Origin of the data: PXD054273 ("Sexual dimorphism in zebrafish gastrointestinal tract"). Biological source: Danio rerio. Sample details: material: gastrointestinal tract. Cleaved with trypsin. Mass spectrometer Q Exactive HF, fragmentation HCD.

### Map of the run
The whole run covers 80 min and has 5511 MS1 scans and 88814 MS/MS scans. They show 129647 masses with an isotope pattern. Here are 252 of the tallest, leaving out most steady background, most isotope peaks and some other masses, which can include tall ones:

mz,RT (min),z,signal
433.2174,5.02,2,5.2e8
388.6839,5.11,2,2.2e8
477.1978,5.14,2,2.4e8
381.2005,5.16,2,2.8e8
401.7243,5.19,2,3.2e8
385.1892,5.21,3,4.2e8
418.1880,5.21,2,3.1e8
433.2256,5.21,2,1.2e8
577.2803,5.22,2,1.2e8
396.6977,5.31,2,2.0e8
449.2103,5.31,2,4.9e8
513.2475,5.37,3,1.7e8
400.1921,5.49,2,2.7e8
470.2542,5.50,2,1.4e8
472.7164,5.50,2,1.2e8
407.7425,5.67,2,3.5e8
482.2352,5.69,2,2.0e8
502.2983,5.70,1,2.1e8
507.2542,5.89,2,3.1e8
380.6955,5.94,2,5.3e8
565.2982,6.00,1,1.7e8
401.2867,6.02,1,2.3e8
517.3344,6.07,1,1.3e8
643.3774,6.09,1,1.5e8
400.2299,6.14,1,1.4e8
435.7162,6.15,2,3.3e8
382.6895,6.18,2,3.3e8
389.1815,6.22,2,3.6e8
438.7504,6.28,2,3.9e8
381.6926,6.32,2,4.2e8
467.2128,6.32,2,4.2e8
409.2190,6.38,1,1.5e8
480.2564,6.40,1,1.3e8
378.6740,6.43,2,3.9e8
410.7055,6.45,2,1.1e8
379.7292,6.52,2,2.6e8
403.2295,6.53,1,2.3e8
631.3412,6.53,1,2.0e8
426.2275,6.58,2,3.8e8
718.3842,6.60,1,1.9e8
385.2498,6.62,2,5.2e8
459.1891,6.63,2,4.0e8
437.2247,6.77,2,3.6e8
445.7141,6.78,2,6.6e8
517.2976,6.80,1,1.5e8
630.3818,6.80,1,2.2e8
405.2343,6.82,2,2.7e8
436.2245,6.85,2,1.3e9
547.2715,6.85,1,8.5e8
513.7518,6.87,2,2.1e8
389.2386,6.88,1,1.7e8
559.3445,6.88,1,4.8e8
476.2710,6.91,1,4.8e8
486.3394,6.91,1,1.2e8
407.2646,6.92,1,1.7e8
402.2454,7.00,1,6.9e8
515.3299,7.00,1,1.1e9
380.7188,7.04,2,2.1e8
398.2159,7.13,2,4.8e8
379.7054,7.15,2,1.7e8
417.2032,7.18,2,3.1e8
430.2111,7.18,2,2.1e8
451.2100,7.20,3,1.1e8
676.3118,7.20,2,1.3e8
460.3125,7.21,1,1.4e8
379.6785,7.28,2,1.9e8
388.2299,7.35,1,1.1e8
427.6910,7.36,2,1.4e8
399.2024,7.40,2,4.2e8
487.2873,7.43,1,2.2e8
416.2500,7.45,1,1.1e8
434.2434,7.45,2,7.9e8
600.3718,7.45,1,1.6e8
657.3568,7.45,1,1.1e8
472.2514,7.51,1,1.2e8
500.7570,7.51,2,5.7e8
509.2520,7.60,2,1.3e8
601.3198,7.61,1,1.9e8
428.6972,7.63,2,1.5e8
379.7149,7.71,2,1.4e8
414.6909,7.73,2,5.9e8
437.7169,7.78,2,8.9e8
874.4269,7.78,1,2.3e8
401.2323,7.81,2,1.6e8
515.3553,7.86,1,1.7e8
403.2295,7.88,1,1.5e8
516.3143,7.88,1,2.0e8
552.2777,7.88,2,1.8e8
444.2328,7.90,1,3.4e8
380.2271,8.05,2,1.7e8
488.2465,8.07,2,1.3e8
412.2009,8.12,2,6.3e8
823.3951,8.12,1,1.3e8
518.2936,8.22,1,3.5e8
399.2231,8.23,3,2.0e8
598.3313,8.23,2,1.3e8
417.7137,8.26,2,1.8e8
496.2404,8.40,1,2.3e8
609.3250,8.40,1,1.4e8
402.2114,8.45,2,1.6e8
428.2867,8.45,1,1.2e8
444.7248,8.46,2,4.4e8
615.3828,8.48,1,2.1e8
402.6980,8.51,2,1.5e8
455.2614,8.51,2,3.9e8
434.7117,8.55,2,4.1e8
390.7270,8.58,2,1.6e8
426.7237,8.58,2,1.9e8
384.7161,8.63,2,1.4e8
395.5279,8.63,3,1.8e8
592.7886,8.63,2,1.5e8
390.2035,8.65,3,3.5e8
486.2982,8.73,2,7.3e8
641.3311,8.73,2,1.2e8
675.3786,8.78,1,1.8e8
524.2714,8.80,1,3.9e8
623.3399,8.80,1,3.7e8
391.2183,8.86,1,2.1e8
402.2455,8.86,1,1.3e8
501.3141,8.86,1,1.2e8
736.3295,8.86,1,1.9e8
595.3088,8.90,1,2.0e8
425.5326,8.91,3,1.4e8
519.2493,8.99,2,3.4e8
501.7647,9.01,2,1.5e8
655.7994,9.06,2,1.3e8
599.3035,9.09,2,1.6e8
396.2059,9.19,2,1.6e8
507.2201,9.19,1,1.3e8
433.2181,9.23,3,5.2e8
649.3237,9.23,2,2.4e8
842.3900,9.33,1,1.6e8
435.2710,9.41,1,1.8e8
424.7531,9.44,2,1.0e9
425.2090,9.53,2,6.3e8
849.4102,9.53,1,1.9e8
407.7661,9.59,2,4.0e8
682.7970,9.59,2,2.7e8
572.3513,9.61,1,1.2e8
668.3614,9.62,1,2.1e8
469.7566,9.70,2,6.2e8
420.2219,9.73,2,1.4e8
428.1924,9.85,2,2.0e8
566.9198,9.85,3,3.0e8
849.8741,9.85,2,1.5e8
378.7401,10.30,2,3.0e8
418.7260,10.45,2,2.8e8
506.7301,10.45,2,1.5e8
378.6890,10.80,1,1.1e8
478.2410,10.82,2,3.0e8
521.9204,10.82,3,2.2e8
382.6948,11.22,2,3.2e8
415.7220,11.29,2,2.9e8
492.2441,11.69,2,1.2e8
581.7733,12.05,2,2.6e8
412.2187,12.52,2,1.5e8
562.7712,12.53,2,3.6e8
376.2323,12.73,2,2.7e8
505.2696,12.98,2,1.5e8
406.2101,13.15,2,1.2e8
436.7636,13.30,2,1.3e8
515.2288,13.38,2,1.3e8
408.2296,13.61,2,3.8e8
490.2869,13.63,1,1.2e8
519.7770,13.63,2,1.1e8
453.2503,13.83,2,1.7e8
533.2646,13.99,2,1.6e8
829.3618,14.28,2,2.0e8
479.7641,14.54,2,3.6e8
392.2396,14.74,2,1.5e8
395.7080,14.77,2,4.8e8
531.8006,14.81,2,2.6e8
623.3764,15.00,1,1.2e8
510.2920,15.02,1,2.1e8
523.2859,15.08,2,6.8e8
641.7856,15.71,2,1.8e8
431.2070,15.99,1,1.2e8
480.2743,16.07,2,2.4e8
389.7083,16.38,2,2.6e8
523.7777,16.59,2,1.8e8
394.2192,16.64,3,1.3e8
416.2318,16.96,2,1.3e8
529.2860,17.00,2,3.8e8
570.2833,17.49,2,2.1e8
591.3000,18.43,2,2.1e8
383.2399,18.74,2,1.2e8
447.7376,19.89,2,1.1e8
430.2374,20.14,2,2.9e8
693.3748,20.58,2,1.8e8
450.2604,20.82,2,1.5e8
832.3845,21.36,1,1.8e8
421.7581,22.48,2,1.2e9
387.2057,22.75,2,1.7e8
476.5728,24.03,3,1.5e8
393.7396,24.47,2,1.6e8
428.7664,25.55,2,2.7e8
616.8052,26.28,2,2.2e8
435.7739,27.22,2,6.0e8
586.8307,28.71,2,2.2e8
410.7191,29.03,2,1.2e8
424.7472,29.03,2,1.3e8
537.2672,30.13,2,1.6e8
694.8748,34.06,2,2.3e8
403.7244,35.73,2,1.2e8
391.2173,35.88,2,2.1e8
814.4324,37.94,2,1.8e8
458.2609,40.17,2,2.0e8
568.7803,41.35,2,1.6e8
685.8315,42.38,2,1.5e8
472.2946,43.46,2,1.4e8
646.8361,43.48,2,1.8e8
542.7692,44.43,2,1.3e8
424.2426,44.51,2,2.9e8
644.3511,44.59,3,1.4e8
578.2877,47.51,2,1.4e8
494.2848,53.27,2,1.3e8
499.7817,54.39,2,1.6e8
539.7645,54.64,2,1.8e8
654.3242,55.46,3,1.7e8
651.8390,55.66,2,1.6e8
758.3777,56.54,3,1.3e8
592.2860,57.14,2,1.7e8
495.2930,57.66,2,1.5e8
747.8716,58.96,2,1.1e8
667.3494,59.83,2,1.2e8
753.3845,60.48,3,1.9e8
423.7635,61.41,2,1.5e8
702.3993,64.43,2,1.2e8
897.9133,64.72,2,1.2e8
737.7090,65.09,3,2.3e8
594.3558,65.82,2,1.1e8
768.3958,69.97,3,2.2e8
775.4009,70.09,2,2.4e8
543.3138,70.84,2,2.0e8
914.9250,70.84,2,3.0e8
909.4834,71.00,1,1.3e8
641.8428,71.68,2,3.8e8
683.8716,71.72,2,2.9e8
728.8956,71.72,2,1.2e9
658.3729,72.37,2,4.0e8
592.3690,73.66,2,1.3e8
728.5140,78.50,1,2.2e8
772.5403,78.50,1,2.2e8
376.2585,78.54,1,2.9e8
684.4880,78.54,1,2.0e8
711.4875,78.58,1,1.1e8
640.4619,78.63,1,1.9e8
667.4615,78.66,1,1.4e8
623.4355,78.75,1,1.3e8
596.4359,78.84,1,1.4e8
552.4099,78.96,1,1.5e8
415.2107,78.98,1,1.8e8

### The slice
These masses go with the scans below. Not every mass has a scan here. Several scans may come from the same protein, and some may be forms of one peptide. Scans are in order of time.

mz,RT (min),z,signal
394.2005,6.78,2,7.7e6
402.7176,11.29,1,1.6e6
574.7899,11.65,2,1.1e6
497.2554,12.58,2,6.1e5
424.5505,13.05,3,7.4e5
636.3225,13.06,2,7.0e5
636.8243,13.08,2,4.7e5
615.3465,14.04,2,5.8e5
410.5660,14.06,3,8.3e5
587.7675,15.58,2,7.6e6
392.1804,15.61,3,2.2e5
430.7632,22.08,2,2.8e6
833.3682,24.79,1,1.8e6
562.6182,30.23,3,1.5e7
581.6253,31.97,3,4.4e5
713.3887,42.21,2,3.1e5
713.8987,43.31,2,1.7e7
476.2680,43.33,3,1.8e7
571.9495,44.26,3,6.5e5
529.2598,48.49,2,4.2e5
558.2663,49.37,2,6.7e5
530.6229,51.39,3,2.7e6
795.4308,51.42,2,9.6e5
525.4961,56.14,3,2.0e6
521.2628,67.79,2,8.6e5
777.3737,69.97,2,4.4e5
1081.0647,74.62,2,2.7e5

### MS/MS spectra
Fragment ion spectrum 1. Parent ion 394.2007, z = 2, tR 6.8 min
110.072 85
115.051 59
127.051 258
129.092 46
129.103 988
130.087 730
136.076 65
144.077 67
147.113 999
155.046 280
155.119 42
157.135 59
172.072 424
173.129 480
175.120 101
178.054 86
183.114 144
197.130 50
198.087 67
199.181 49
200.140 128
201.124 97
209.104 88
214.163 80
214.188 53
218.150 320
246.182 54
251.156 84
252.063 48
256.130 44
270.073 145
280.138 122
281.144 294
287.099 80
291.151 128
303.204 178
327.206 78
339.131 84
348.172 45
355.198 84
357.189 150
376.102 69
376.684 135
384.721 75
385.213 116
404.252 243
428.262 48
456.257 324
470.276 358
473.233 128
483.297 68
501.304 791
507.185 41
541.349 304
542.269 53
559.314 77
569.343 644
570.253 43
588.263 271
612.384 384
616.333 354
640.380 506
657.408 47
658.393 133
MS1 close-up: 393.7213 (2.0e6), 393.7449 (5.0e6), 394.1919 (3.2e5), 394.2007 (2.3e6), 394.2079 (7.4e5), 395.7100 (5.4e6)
Fragment annotation:
m/z 147.113: y(1)+
m/z 246.182: y(2)+
m/z 303.204: y(3)+
m/z 404.252: y(4)+
m/z 501.304: y(5)+
m/z 251.156: y(5)++
m/z 616.333: y(6)+
m/z 172.072: b(2)+
m/z 287.099: b(3)+
m/z 129.103: y(1)-H2O+
m/z 130.087: y(1)-NH3+
m/z 483.297: y(5)-H2O+
m/z 155.046: b(2)-NH3+
m/z 270.073: b(3)-NH3+
m/z 144.077: a(2)+
m/z 256.130: int PTG
m/z 355.198: int PTGV
Assignment: GNDPTGVK
Conf.: confident
Close rivals: none
From: Cadherin-related family member 2 isoform X1 (cdhr2, A0ACD6B7S1)

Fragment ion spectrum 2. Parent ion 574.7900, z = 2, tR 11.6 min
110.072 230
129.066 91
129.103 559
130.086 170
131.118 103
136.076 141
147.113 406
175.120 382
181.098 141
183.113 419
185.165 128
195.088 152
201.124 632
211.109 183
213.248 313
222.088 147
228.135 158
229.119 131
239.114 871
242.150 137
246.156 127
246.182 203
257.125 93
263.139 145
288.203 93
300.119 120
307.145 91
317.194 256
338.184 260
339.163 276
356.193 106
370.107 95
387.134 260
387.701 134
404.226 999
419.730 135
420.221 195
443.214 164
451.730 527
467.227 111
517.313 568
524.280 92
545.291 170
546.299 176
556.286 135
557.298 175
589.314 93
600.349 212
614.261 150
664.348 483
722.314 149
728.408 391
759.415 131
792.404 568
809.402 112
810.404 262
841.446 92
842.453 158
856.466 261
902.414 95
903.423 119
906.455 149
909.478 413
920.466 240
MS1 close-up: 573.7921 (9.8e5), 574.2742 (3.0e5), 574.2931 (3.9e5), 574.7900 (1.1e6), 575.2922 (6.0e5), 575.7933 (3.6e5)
Fragment annotation:
m/z 175.120: y(1)+
m/z 246.156: y(2)+
m/z 317.194: y(3)+
m/z 404.226: y(4)+
m/z 517.313: y(5)+
m/z 664.348: y(6)+
m/z 792.404: y(7)+
m/z 920.466: y(8)+
m/z 229.119: b(2)+
m/z 903.423: b(8)+
m/z 600.349: y(6)-CH4SO+
m/z 728.408: y(7)-CH4SO+
m/z 387.701: y(7)-H2O++
m/z 856.466: y(8)-CH4SO+
m/z 451.730: y(8)-H2O++
m/z 211.109: b(2)-H2O+
m/z 339.163: b(3)-H2O+
m/z 467.227: b(4)-H2O+
m/z 614.261: b(5)-H2O+
m/z 201.124: a(2)+
m/z 356.193: int VQQ
Assignment: EVQQM[+15.9949]ISAAR
Conf.: confident
Close rivals: none
From: Trans-1,2-dihydrobenzene-1,2-diol dehydrogenase (dhdh, Q642M9)

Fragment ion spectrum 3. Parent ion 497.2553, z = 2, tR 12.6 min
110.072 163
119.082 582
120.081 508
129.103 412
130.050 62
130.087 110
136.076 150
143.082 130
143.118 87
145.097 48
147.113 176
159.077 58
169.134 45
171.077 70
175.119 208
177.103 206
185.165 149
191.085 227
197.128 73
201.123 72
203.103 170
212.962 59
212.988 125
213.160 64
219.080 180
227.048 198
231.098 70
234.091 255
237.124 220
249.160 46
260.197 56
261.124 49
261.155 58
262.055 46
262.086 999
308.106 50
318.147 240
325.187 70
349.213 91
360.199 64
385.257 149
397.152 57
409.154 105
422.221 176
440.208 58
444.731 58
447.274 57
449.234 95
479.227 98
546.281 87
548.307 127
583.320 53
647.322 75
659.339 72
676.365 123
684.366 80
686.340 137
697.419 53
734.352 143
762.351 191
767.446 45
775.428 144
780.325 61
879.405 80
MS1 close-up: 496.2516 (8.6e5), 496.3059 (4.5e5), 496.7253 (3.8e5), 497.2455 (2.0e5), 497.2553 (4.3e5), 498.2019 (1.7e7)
Fragment annotation:
m/z 147.113: y(1)+
m/z 261.155: y(3)+
m/z 449.234: y(5)+
m/z 548.307: y(6)+
m/z 676.365: y(7)+
m/z 775.428: y(8)+
m/z 219.080: b(2)+
m/z 318.147: b(3)+
m/z 129.103: y(1)-H2O+
m/z 130.087: y(1)-NH3+
m/z 659.339: y(7)-NH3+
m/z 444.731: y(9)-H2O++
m/z 191.085: a(2)+
Assignment: SMVQVSTGGK
Conf.: confident
Close rivals: none
From: Solute carrier family 26 member 6 (slc26a6.2, A9C3T3)

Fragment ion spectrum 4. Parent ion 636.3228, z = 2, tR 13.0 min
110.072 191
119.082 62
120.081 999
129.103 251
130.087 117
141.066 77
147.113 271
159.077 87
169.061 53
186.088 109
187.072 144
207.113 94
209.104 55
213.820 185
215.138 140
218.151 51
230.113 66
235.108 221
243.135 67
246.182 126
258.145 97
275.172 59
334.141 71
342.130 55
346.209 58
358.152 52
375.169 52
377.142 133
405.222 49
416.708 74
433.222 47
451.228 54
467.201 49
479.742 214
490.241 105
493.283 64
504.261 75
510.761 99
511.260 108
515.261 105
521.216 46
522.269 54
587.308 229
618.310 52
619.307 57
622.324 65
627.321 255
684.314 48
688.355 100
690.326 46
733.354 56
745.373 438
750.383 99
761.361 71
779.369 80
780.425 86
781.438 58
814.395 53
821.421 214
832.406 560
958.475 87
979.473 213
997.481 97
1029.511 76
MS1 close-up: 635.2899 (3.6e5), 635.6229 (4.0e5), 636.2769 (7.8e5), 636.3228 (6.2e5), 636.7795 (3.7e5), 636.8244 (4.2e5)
Fragment annotation:
m/z 147.113: y(1)+
m/z 275.172: y(2)+
m/z 346.209: y(3)+
m/z 493.283: y(4)+
m/z 622.324: y(5)+
m/z 750.383: y(6)+
m/z 821.421: y(7)+
m/z 958.475: y(8)+
m/z 479.742: y(8)++
m/z 1029.511: y(9)+
m/z 515.261: y(9)++
m/z 243.135: b(2)+
m/z 451.228: b(4)+
m/z 522.269: b(5)+
m/z 779.369: b(7)+
m/z 997.481: b(9)+
m/z 129.103: y(1)-H2O+
m/z 130.087: y(1)-NH3+
m/z 258.145: y(2)-NH3+
m/z 733.354: y(6)-NH3+
m/z 433.222: b(4)-H2O+
m/z 504.261: b(5)-H2O+
m/z 761.361: b(7)-H2O+
m/z 979.473: b(9)-H2O+
m/z 490.241: b(9)-H2O++
m/z 215.138: a(2)+
m/z 627.321: precursor-H2O++
m/z 209.104: int AH
m/z 110.072: immonium H
m/z 120.081: immonium F
Assignment: ELAHAQEFAQK
Conf.: confident
Close rivals: none
From: Trans-1,2-dihydrobenzene-1,2-diol dehydrogenase (dhdh, Q642M9)

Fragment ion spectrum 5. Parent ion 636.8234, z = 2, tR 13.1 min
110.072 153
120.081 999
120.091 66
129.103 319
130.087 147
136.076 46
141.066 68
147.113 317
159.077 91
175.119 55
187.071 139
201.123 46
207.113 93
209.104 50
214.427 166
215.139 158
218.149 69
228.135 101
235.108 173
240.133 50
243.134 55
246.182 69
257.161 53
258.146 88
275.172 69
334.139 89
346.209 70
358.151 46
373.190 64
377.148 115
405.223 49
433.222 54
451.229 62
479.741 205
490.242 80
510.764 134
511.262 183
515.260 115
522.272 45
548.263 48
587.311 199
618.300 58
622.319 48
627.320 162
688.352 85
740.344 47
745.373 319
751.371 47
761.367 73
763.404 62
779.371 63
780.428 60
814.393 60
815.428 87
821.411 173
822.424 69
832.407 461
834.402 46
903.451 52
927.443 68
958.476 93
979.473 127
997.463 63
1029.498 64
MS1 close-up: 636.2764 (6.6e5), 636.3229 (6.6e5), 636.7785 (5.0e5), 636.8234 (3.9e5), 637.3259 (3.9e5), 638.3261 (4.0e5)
Fragment annotation:
m/z 147.113: y(1)+
m/z 275.172: y(2)+
m/z 346.209: y(3)+
m/z 622.319: y(5)+
m/z 821.411: y(7)+
m/z 958.476: y(8)+
m/z 479.741: y(8)++
m/z 515.260: y(9)++
m/z 243.134: b(2)+
m/z 451.229: b(4)+
m/z 522.272: b(5)+
m/z 779.371: b(7)+
m/z 997.463: b(9)+
m/z 129.103: y(1)-H2O+
m/z 130.087: y(1)-NH3+
m/z 257.161: y(2)-H2O+
m/z 258.146: y(2)-NH3+
m/z 433.222: b(4)-H2O+
m/z 761.367: b(7)-H2O+
m/z 979.473: b(9)-H2O+
m/z 490.242: b(9)-H2O++
m/z 215.139: a(2)+
m/z 751.371: a(7)+
m/z 627.320: precursor-H2O++
m/z 209.104: int AH
m/z 110.072: immonium H
m/z 120.081: immonium F
Assignment: ELAHAQEFAQK picked at isotope +1
Conf.: confident
Close rivals: none
From: Trans-1,2-dihydrobenzene-1,2-diol dehydrogenase (dhdh, Q642M9)

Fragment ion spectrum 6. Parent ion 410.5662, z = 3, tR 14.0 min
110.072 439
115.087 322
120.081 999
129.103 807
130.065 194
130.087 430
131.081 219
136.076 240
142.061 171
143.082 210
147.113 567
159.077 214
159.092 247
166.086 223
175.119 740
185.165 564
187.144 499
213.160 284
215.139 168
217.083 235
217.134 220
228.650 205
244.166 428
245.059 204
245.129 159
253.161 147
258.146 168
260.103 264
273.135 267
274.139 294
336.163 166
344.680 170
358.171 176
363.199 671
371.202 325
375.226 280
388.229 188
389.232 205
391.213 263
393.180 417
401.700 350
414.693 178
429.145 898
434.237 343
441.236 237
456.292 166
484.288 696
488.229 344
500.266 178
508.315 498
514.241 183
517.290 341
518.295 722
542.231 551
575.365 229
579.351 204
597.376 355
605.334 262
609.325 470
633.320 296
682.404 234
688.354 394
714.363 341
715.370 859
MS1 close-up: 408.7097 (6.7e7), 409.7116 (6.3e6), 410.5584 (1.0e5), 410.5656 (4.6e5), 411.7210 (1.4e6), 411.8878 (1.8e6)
Fragment annotation:
m/z 147.113: y(1)+
m/z 633.320: y(5)+
m/z 371.202: b(3)+
m/z 484.288: b(4)+
m/z 597.376: b(5)+
m/z 129.103: y(1)-H2O+
m/z 130.087: y(1)-NH3+
m/z 258.146: y(2)-NH3+
m/z 456.292: a(4)+
Assignment: VRDILTQEQK
Conf.: likely
Close rivals: none
From: Calcyclin-binding protein (cacybp, Q6NYG2), if the peptide is right

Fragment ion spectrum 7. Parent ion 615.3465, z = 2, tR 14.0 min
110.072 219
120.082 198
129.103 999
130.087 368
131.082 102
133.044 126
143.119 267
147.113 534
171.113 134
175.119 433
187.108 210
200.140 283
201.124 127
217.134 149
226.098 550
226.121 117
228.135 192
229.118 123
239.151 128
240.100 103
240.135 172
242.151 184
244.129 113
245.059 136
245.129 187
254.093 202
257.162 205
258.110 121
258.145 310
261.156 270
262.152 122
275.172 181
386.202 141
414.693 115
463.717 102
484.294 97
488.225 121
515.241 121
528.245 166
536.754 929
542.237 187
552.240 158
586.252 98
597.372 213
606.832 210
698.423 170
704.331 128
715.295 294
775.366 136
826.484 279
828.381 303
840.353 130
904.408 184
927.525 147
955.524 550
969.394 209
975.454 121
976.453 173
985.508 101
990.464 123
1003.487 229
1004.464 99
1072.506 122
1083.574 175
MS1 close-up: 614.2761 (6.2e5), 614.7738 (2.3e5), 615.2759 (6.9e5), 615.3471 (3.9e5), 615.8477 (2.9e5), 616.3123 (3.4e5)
Fragment annotation:
m/z 147.113: y(1)+
m/z 275.172: y(2)+
m/z 484.294: b(4)+
m/z 597.372: b(5)+
m/z 698.423: b(6)+
m/z 826.484: b(7)+
m/z 955.524: b(8)+
m/z 1083.574: b(9)+
m/z 129.103: y(1)-H2O+
m/z 130.087: y(1)-NH3+
m/z 257.162: y(2)-H2O+
m/z 258.145: y(2)-NH3+
m/z 386.202: y(3)-H2O+
m/z 515.241: y(4)-NH3+
m/z 239.151: b(2)-NH3+
m/z 927.525: a(8)+
m/z 606.832: precursor-NH3++
Assignment: VRDILTQEQK
Conf.: probable
Close rivals: none
From: Calcyclin-binding protein (cacybp, Q6NYG2)

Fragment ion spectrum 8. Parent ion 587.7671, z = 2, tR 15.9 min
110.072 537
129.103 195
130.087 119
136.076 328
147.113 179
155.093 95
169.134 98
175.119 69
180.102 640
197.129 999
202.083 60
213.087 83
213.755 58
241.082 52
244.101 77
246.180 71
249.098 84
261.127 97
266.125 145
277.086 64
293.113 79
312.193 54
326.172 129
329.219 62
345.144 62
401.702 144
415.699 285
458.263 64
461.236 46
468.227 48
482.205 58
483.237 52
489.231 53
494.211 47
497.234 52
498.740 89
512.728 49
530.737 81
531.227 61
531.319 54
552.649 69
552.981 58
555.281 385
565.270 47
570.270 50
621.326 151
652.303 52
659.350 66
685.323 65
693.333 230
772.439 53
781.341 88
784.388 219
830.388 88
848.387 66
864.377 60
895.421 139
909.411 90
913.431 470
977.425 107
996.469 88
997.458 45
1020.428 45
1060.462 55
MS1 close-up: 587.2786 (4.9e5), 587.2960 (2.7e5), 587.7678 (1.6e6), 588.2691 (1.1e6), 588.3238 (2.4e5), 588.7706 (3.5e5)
Fragment annotation:
m/z 345.144: y(2)+
m/z 482.205: y(3)+
m/z 909.411: y(7)+
m/z 266.125: b(2)+
m/z 693.333: b(6)+
m/z 830.388: b(7)+
m/z 415.699: b(7)++
m/z 497.234: b(8)++
m/z 249.098: b(2)-NH3+
m/z 110.072: immonium H
m/z 136.076: immonium Y
Assignment: HQAQIDHYY
Conf.: probable
Close rivals: none
From: Reticulon (rtn4a, Q4G5V9)

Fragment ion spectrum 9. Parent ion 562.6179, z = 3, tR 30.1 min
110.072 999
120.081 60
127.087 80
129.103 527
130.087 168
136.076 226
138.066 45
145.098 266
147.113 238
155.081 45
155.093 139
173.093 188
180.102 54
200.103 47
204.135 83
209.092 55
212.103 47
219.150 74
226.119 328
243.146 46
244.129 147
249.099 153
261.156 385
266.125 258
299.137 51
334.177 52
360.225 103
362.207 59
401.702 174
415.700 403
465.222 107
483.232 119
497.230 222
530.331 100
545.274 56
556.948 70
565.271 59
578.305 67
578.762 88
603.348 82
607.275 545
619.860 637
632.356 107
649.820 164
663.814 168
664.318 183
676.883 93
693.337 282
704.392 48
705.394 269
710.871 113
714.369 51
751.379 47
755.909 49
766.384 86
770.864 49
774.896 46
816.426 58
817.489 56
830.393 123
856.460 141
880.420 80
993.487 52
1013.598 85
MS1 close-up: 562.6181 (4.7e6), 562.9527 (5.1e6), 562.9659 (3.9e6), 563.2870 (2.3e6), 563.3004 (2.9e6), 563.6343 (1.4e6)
Against scan 8, this peptide measures about 511.31 Da heavier. Shared peaks include scan 8's b(2)+, b(6)+, b(7)+, b(7)++ and b(8)++. Shifted by that mass: scan 8's y(2)+ to 856.460 (y(7)+ here).
Fragment annotation:
m/z 147.113: y(1)+
m/z 261.156: y(2)+
m/z 360.225: y(3)+
m/z 530.331: y(5)+
m/z 856.460: y(7)+
m/z 710.871: y(12)++
m/z 774.896: y(13)++
m/z 266.125: b(2)+
m/z 465.222: b(4)+
m/z 578.305: b(5)+
m/z 693.337: b(6)+
m/z 830.393: b(7)+
m/z 415.700: b(7)++
m/z 497.230: b(8)++
m/z 578.762: b(9)++
m/z 607.275: b(10)++
m/z 663.814: b(11)++
m/z 129.103: y(1)-H2O+
m/z 130.087: y(1)-NH3+
m/z 243.146: y(2)-H2O+
m/z 244.129: y(2)-NH3+
m/z 766.384: y(13)-NH3++
m/z 249.099: b(2)-NH3+
m/z 556.948: precursor-NH3+++
m/z 200.103: int QA
m/z 334.177: int YGL
m/z 110.072: immonium H
m/z 136.076: immonium Y
m/z 664.318: b(11)++ isotope
Assignment: HQAQIDHYYGLVNK
Conf.: confident
Close rivals: none
From: Reticulon (rtn4a, Q4G5V9)

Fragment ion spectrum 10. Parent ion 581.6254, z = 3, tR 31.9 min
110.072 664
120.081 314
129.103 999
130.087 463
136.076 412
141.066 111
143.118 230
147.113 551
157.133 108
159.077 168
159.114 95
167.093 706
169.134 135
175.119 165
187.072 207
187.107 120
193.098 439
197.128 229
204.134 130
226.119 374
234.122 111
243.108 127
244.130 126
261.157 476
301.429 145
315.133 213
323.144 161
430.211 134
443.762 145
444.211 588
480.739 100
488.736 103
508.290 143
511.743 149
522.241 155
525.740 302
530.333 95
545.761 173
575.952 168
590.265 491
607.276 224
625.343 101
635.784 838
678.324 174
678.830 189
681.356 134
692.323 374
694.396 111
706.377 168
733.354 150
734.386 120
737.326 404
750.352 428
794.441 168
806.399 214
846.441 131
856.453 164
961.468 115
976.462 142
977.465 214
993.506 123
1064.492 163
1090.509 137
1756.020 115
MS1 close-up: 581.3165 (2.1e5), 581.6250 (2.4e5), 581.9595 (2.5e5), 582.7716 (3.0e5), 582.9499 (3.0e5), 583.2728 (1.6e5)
Compared with scan 9, the neutral mass is about 57.02 Da heavier. Shared peaks include that scan's y(1)+, y(2)+, y(5)+ and y(7)+. Shifted by that mass, divided by the ion's charge: that scan's b(2)+ to 323.144, b(4)+ to 522.241, b(6)+ to 750.352, b(7)++ to 444.211, b(8)++ to 525.740.
Fragment annotation:
m/z 147.113: y(1)+
m/z 261.157: y(2)+
m/z 530.333: y(5)+
m/z 856.453: y(7)+
m/z 993.506: y(8)+
m/z 323.144: b(2)+
m/z 522.241: b(4)+
m/z 750.352: b(6)+
m/z 444.211: b(7)++
m/z 525.740: b(8)++
m/z 607.276: b(9)++
m/z 635.784: b(10)++
m/z 692.323: b(11)++
m/z 129.103: y(1)-H2O+
m/z 130.087: y(1)-NH3+
m/z 244.130: y(2)-NH3+
m/z 545.761: y(9)-H2O++
m/z 733.354: b(12)-NH3++
m/z 167.093: a(1)+
m/z 575.952: precursor-NH3+++
m/z 110.072: immonium H
m/z 136.076: immonium Y
Assignment: H[+57.0215]QAQIDHYYGLVNK
Conf.: possible
Close rivals: [+57.0215]-HQAQIDHYYGLVNK (unlikely)
From: Reticulon (rtn4a, Q4G5V9), if the peptide is right

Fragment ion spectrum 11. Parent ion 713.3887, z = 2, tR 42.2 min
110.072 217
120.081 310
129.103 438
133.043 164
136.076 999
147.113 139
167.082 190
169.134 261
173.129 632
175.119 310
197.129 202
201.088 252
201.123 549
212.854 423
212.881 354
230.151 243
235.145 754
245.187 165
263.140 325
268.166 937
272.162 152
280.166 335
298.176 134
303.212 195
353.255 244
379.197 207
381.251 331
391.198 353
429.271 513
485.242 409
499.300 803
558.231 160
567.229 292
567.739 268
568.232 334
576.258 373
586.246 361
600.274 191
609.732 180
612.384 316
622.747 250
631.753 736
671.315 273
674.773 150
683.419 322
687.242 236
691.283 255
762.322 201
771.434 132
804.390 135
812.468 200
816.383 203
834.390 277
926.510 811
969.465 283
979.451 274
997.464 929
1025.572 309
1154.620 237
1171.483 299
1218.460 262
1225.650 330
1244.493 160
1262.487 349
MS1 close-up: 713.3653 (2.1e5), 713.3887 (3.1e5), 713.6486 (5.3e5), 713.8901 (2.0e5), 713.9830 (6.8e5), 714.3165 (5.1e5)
Fragment annotation:
m/z 175.119: y(1)+
m/z 499.300: y(4)+
m/z 612.384: y(5)+
m/z 683.419: y(6)+
m/z 812.468: y(7)+
m/z 926.510: y(8)+
m/z 1025.572: y(9)+
m/z 1154.620: y(10)+
m/z 1225.650: y(11)+
m/z 201.123: b(2)+
m/z 272.162: b(3)+
m/z 173.129: a(2)+
Assignment: TVAEVNEALPQVR
Conf.: confident
Close rivals: none
From: Cadherin-related family member 2 isoform X1 (cdhr2, A0ACD6B7S1)

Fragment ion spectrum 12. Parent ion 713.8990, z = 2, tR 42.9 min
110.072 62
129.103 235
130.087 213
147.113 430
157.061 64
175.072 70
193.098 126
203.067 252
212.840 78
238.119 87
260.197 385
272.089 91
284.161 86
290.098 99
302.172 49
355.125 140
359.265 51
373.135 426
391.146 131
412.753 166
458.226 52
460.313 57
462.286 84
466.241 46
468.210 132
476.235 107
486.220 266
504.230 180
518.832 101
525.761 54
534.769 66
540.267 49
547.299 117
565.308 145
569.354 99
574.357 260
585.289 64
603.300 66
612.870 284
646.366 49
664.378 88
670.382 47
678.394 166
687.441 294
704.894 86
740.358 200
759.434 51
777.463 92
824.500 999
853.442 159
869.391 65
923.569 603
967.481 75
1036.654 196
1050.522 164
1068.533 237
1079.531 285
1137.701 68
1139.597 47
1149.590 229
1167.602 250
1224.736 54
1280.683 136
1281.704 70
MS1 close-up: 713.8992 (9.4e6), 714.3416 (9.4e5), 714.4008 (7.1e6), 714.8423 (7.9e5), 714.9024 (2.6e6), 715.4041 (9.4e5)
Fragment annotation:
m/z 147.113: y(1)+
m/z 260.197: y(2)+
m/z 359.265: y(3)+
m/z 460.313: y(4)+
m/z 574.357: y(5)+
m/z 687.441: y(6)+
m/z 824.500: y(7)+
m/z 412.753: y(7)++
m/z 923.569: y(8)+
m/z 462.286: y(8)++
m/z 1036.654: y(9)+
m/z 518.832: y(9)++
m/z 1137.701: y(10)+
m/z 569.354: y(10)++
m/z 1224.736: y(11)+
m/z 612.870: y(11)++
m/z 670.382: y(12)++
m/z 203.067: b(2)+
m/z 290.098: b(3)+
m/z 391.146: b(4)+
m/z 504.230: b(5)+
m/z 603.300: b(6)+
m/z 740.358: b(7)+
m/z 853.442: b(8)+
m/z 967.481: b(9)+
m/z 1068.533: b(10)+
m/z 534.769: b(10)++
m/z 1167.602: b(11)+
m/z 1280.683: b(12)+
m/z 129.103: y(1)-H2O+
m/z 130.087: y(1)-NH3+
m/z 272.089: b(3)-H2O+
m/z 373.135: b(4)-H2O+
m/z 486.220: b(5)-H2O+
m/z 585.289: b(6)-H2O+
m/z 1050.522: b(10)-H2O+
m/z 525.761: b(10)-H2O++
m/z 1149.590: b(11)-H2O+
m/z 175.072: a(2)+
m/z 476.235: a(5)+
m/z 704.894: precursor-H2O++
m/z 284.161: int STL-H2O
m/z 302.172: int STL
m/z 466.241: int HINT
m/z 110.072: immonium H
Assignment: SDSTLVHINTVIK
Conf.: confident
Close rivals: none
From: Reticulon (rtn4a, Q4G5V9)

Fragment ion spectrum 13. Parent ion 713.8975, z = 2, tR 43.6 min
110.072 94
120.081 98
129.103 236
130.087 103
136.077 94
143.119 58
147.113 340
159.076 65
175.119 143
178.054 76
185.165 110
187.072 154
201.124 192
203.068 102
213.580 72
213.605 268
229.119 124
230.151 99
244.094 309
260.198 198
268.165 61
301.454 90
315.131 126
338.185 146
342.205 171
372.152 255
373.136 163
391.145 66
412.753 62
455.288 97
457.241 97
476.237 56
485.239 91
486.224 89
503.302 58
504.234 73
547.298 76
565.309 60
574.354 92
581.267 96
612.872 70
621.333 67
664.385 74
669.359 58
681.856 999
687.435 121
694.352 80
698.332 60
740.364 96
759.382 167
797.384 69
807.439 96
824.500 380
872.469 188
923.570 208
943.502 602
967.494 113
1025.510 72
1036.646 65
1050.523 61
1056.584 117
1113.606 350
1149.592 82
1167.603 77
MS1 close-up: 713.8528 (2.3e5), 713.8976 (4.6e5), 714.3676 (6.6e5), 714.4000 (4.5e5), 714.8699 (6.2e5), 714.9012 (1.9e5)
The same precursor as scan 12. Recurring here: scan 12's y(2)+, y(5)+, y(6)+, y(7)+, y(7)++, y(8)+, y(9)+ and y(11)++.
Fragment annotation:
m/z 147.113: y(1)+
m/z 260.198: y(2)+
m/z 574.354: y(5)+
m/z 687.435: y(6)+
m/z 824.500: y(7)+
m/z 412.753: y(7)++
m/z 923.570: y(8)+
m/z 1036.646: y(9)+
m/z 612.872: y(11)++
m/z 203.068: b(2)+
m/z 391.145: b(4)+
m/z 504.234: b(5)+
m/z 740.364: b(7)+
m/z 967.494: b(9)+
m/z 1167.603: b(11)+
m/z 129.103: y(1)-H2O+
m/z 130.087: y(1)-NH3+
m/z 373.136: b(4)-H2O+
m/z 486.224: b(5)-H2O+
m/z 1050.523: b(10)-H2O+
m/z 1149.592: b(11)-H2O+
m/z 476.237: a(5)+
m/z 110.072: immonium H
Assignment: SDSTLVHINTVIK
Conf.: confident
Close rivals: none
From: Reticulon (rtn4a, Q4G5V9)

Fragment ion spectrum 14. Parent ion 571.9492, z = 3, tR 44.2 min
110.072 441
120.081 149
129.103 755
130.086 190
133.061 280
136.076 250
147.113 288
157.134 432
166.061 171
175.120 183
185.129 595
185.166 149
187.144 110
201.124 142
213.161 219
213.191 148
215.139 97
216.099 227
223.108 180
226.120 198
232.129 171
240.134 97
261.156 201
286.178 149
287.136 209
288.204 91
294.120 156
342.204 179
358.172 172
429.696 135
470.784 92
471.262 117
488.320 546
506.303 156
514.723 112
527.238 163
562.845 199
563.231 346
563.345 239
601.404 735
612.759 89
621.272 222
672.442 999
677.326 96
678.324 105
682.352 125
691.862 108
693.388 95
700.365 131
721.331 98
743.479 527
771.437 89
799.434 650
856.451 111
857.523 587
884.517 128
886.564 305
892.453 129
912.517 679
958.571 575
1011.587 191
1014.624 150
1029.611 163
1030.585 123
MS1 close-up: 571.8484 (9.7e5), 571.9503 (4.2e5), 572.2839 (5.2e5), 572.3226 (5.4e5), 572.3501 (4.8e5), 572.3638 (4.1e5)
Compared with scan 9, the neutral mass is about 27.99 Da heavier. The peaks in common include scan 9's y(1)+, y(2)+ and y(7)+. Shifted by that mass, divided by the ion's charge: that scan's b(2)+ to 294.120, b(6)+ to 721.331, b(7)++ to 429.696, b(10)++ to 621.272.
Fragment annotation:
m/z 147.113: y(1)+
m/z 261.156: y(2)+
m/z 693.388: y(6)+
m/z 856.451: y(7)+
m/z 166.061: b(1)+
m/z 294.120: b(2)+
m/z 721.331: b(6)+
m/z 429.696: b(7)++
m/z 621.272: b(10)++
m/z 129.103: y(1)-H2O+
m/z 130.086: y(1)-NH3+
m/z 612.759: b(10)-NH3++
m/z 110.072: immonium H
m/z 136.076: immonium Y
Assignment: [+27.9949]-HQAQIDHYYGLVNK
Conf.: likely
Close rivals: none
From: Reticulon (rtn4a, Q4G5V9), if the peptide is right

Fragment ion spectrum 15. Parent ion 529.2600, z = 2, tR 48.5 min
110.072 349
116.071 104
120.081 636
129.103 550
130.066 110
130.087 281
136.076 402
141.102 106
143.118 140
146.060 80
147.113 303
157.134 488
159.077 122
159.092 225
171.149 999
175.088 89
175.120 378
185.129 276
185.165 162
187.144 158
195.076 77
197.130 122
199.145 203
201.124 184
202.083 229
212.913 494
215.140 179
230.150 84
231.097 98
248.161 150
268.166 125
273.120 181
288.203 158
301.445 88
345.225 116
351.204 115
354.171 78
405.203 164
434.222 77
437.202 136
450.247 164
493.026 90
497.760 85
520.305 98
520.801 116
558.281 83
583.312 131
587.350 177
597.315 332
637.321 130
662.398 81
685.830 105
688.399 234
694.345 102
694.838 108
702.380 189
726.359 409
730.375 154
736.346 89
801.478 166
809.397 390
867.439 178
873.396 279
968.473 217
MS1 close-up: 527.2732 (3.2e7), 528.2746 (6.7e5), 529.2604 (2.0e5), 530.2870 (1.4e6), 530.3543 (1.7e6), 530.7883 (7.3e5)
Fragment annotation:
m/z 175.120: y(1)+
m/z 450.247: y(3)+
m/z 597.315: y(4)+
m/z 726.359: y(5)+
m/z 873.396: y(6)+
m/z 437.202: y(6)++
m/z 185.129: b(2)+
m/z 809.397: y(6)-CH4SO+
m/z 405.203: y(6)-CH4SO++
m/z 968.473: y(7)-H2O+
m/z 268.166: b(3)-CH4SO+
m/z 157.134: a(2)+
m/z 120.081: immonium F
Assignment: ALM[+15.9949]EFFQR
Conf.: confident
Close rivals: none
From: Rho GTPase-activating protein 18 isoform X1 (arhgap18, A0AC58I7B0)

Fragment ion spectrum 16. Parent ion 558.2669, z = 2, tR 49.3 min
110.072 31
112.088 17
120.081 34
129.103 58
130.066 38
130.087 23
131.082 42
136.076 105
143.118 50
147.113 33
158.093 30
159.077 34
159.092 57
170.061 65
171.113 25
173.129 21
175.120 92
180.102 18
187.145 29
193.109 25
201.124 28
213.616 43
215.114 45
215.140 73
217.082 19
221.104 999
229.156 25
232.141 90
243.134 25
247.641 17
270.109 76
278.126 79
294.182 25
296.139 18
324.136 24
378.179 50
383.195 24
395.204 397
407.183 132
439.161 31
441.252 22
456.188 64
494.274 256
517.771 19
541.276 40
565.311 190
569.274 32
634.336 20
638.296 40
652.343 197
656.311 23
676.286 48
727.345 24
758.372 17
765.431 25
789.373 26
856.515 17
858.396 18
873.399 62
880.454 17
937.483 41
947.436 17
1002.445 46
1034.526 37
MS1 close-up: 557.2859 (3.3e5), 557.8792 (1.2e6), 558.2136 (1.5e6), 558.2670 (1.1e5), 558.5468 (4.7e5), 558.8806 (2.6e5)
Fragment annotation:
m/z 147.113: y(1)+
m/z 294.182: y(2)+
m/z 441.252: y(3)+
m/z 758.372: y(6)+
m/z 873.399: y(7)+
m/z 1002.445: y(8)+
m/z 243.134: b(2)+
m/z 129.103: y(1)-H2O+
m/z 130.087: y(1)-NH3+
m/z 215.140: a(2)+
m/z 120.081: immonium F
Assignment: IEDTTDFFK
Conf.: probable
Close rivals: none
From: 10-formyltetrahydrofolate dehydrogenase (aldh1l1, E3NZ06)

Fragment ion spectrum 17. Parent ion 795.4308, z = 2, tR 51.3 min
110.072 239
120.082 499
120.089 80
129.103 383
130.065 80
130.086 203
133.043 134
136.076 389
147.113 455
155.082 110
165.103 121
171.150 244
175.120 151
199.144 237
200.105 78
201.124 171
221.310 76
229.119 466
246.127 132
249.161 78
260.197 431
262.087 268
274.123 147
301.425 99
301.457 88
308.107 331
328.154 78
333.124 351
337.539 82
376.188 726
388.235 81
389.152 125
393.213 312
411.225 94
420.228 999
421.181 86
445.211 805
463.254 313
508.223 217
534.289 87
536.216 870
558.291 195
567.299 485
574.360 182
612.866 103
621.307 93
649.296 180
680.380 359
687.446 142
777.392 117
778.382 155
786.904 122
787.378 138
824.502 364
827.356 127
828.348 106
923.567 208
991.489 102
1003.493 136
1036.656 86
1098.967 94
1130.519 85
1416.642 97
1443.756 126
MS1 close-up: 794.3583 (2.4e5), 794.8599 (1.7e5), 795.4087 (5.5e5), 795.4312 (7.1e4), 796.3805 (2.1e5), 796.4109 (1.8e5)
Against scan 12, this peptide measures about 163.06 Da heavier. The peaks in common include that scan's y(1)+, y(2)+, y(5)+, y(6)+, y(7)+, y(8)+, y(9)+ and y(11)++. Moved by the same mass: that scan's b(12)+ to 1443.756 (b(13)+ here).
Fragment annotation:
m/z 147.113: y(1)+
m/z 260.197: y(2)+
m/z 574.360: y(5)+
m/z 687.446: y(6)+
m/z 824.502: y(7)+
m/z 923.567: y(8)+
m/z 1036.656: y(9)+
m/z 612.866: y(11)++
m/z 1443.756: b(13)+
m/z 129.103: y(1)-H2O+
m/z 130.086: y(1)-NH3+
m/z 110.072: immonium H
m/z 136.076: immonium Y
Assignment: YSDSTLVHINTVIK
Conf.: confident
Close rivals: none
From: Reticulon (rtn4a, Q4G5V9)

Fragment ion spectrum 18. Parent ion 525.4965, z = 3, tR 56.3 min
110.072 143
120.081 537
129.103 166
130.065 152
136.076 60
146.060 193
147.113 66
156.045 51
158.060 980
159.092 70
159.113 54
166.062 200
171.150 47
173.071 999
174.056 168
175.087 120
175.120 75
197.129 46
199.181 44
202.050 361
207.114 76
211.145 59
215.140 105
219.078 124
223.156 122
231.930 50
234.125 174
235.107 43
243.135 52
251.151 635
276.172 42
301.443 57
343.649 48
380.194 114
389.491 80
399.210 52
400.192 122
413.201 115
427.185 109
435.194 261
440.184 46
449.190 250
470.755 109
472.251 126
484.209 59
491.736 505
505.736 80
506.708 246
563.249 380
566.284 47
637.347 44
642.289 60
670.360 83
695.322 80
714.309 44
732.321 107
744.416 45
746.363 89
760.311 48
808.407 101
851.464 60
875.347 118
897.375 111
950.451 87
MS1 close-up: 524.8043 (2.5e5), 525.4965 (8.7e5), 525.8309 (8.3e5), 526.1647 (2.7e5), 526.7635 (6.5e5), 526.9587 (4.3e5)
Fragment annotation: no ion series assigned
Assignment: none found

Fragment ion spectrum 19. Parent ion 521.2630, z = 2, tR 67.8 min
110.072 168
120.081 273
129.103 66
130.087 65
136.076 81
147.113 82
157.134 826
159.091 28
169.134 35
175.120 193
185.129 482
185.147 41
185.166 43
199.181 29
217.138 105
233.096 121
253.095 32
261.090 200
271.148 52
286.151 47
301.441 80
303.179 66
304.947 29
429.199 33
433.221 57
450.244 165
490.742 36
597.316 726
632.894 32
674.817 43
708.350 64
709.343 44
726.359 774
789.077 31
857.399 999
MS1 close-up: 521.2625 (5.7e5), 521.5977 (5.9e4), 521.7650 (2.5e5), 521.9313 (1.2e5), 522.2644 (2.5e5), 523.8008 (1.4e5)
Compared with scan 15, the neutral mass is about 15.99 Da lighter. The peaks in common include scan 15's b(2)+, y(1)+, y(3)+, y(4)+ and y(5)+. Moved by the same mass, divided by the ion's charge: that scan's y(6)+ to 857.399, y(6)++ to 429.199.
Fragment annotation:
m/z 175.120: y(1)+
m/z 303.179: y(2)+
m/z 450.244: y(3)+
m/z 597.316: y(4)+
m/z 726.359: y(5)+
m/z 857.399: y(6)+
m/z 429.199: y(6)++
m/z 185.129: b(2)+
m/z 286.151: y(2)-NH3+
m/z 433.221: y(3)-NH3+
m/z 708.350: y(5)-H2O+
m/z 157.134: a(2)+
m/z 233.096: int ME-CO
m/z 261.090: int ME
m/z 120.081: immonium F
Assignment: ALMEFFQR
Conf.: confident
Close rivals: none
From: Rho GTPase-activating protein 18 isoform X1 (arhgap18, A0AC58I7B0)

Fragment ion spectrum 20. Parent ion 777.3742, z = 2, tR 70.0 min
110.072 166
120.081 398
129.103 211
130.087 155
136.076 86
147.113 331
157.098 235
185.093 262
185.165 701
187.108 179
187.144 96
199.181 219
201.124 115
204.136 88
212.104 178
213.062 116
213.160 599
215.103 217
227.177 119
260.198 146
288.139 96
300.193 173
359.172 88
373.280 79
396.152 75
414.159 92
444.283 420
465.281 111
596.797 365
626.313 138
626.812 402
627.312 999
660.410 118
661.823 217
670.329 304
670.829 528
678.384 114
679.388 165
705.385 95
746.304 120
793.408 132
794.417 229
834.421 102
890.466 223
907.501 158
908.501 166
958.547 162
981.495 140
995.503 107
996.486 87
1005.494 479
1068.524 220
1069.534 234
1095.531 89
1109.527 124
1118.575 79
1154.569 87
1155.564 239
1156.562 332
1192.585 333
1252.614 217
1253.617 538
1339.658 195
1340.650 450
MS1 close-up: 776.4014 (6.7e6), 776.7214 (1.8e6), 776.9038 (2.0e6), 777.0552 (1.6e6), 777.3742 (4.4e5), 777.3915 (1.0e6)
Fragment annotation:
m/z 147.113: y(1)+
m/z 204.136: y(2)+
m/z 705.385: y(7)+
m/z 834.421: y(8)+
m/z 981.495: y(9)+
m/z 1095.531: y(10)+
m/z 1192.585: y(11)+
m/z 596.797: y(11)++
m/z 1339.658: y(12)+
m/z 670.329: y(12)++
m/z 215.103: b(2)+
m/z 129.103: y(1)-H2O+
m/z 130.087: y(1)-NH3+
m/z 300.193: y(3)-NH3+
m/z 661.823: y(12)-NH3++
m/z 187.108: a(2)+
m/z 359.172: int FPN
m/z 120.081: immonium F
Assignment: DVFPNFEADTTIGK
Conf.: confident
Close rivals: none
From: Peroxiredoxin-6 (prdx6, Q6PBK9)

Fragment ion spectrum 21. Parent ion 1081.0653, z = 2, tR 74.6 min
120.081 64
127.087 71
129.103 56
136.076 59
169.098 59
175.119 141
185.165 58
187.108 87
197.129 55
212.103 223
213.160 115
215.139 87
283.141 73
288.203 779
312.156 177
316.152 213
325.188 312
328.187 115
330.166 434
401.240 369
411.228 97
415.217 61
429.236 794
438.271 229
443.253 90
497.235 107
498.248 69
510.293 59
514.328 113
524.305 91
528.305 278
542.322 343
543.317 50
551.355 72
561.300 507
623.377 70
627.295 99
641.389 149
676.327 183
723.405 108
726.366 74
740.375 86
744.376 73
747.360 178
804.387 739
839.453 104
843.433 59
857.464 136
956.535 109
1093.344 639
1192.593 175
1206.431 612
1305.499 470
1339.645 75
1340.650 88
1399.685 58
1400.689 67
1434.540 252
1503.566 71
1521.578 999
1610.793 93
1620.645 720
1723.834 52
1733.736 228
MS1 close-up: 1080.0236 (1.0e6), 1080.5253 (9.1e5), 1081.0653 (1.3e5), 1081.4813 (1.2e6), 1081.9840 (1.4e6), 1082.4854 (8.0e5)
Fragment annotation:
m/z 1192.593: y(11)+
m/z 1339.645: y(12)+
m/z 212.103: b(2)+
m/z 325.188: b(3)+
m/z 438.271: b(4)+
m/z 551.355: b(5)+
m/z 723.405: b(7)+
m/z 129.103: y(1)-H2O+
m/z 187.108: y(2)-NH3+
m/z 401.240: y(4)-NH3+
m/z 127.087: a(1)+
m/z 120.081: immonium F
m/z 1340.650: y(12)+ isotope
Assignment: [+57.0215]-PGILLGDVFPNFEADTTIGK
Conf.: unlikely
Close rivals: none
From: Peroxiredoxin-6 (prdx6, Q6PBK9), if the peptide is right

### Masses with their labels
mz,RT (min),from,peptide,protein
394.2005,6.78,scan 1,GNDPTGVK,cdhr2
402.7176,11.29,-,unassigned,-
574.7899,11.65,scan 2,EVQQM[+15.9949]ISAAR,dhdh
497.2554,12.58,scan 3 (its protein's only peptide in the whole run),SMVQVSTGGK,slc26a6.2 (rests on one peptide)
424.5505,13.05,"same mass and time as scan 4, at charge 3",ELAHAQEFAQK,dhdh
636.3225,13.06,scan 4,ELAHAQEFAQK,dhdh
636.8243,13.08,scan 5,ELAHAQEFAQK picked at isotope +1,dhdh
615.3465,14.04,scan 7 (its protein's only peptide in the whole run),VRDILTQEQK,cacybp (rests on one peptide)
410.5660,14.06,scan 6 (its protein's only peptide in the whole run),VRDILTQEQK (uncertain),"cacybp, if the peptide is right (rests on one peptide)"
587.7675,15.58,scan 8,HQAQIDHYY,rtn4a
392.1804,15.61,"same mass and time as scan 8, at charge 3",HQAQIDHYY,rtn4a
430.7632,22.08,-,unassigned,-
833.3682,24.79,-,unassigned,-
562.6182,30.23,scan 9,HQAQIDHYYGLVNK,rtn4a
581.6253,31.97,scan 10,H[+57.0215]QAQIDHYYGLVNK (uncertain),"rtn4a, if the peptide is right"
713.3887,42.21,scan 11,TVAEVNEALPQVR,cdhr2
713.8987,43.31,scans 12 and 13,SDSTLVHINTVIK,rtn4a
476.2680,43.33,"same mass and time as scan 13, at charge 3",SDSTLVHINTVIK,rtn4a
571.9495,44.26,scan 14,[+27.9949]-HQAQIDHYYGLVNK (uncertain),"rtn4a, if the peptide is right"
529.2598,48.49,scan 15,ALM[+15.9949]EFFQR,arhgap18
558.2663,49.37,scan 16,IEDTTDFFK,aldh1l1
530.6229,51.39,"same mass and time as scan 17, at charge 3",YSDSTLVHINTVIK,rtn4a
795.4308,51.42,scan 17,YSDSTLVHINTVIK,rtn4a
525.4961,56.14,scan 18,unassigned,-
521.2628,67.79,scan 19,ALMEFFQR,arhgap18
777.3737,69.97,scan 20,DVFPNFEADTTIGK,prdx6
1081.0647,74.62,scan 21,[+57.0215]-PGILLGDVFPNFEADTTIGK (only a guess),"prdx6, if the peptide is right"

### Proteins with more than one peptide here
- Scans 1 and 11: 2 peptides of Cadherin-related family member 2 isoform X1 (cdhr2, A0ACD6B7S1). These scans cover residues 1039-1051 and 1128-1135 of its 1303 residues.
- Scans 2, 4 and 5: 2 peptides of Trans-1,2-dihydrobenzene-1,2-diol dehydrogenase (dhdh, Q642M9). These scans cover residues 38-48 and 105-114 of its 334 residues.
- Scans 8, 9, 12, 13 and 17: 4 peptides of Reticulon (rtn4a, Q4G5V9). These scans cover residues 111-124 and 178-191 of its 212 residues. Scans 10 and 14 may belong here too.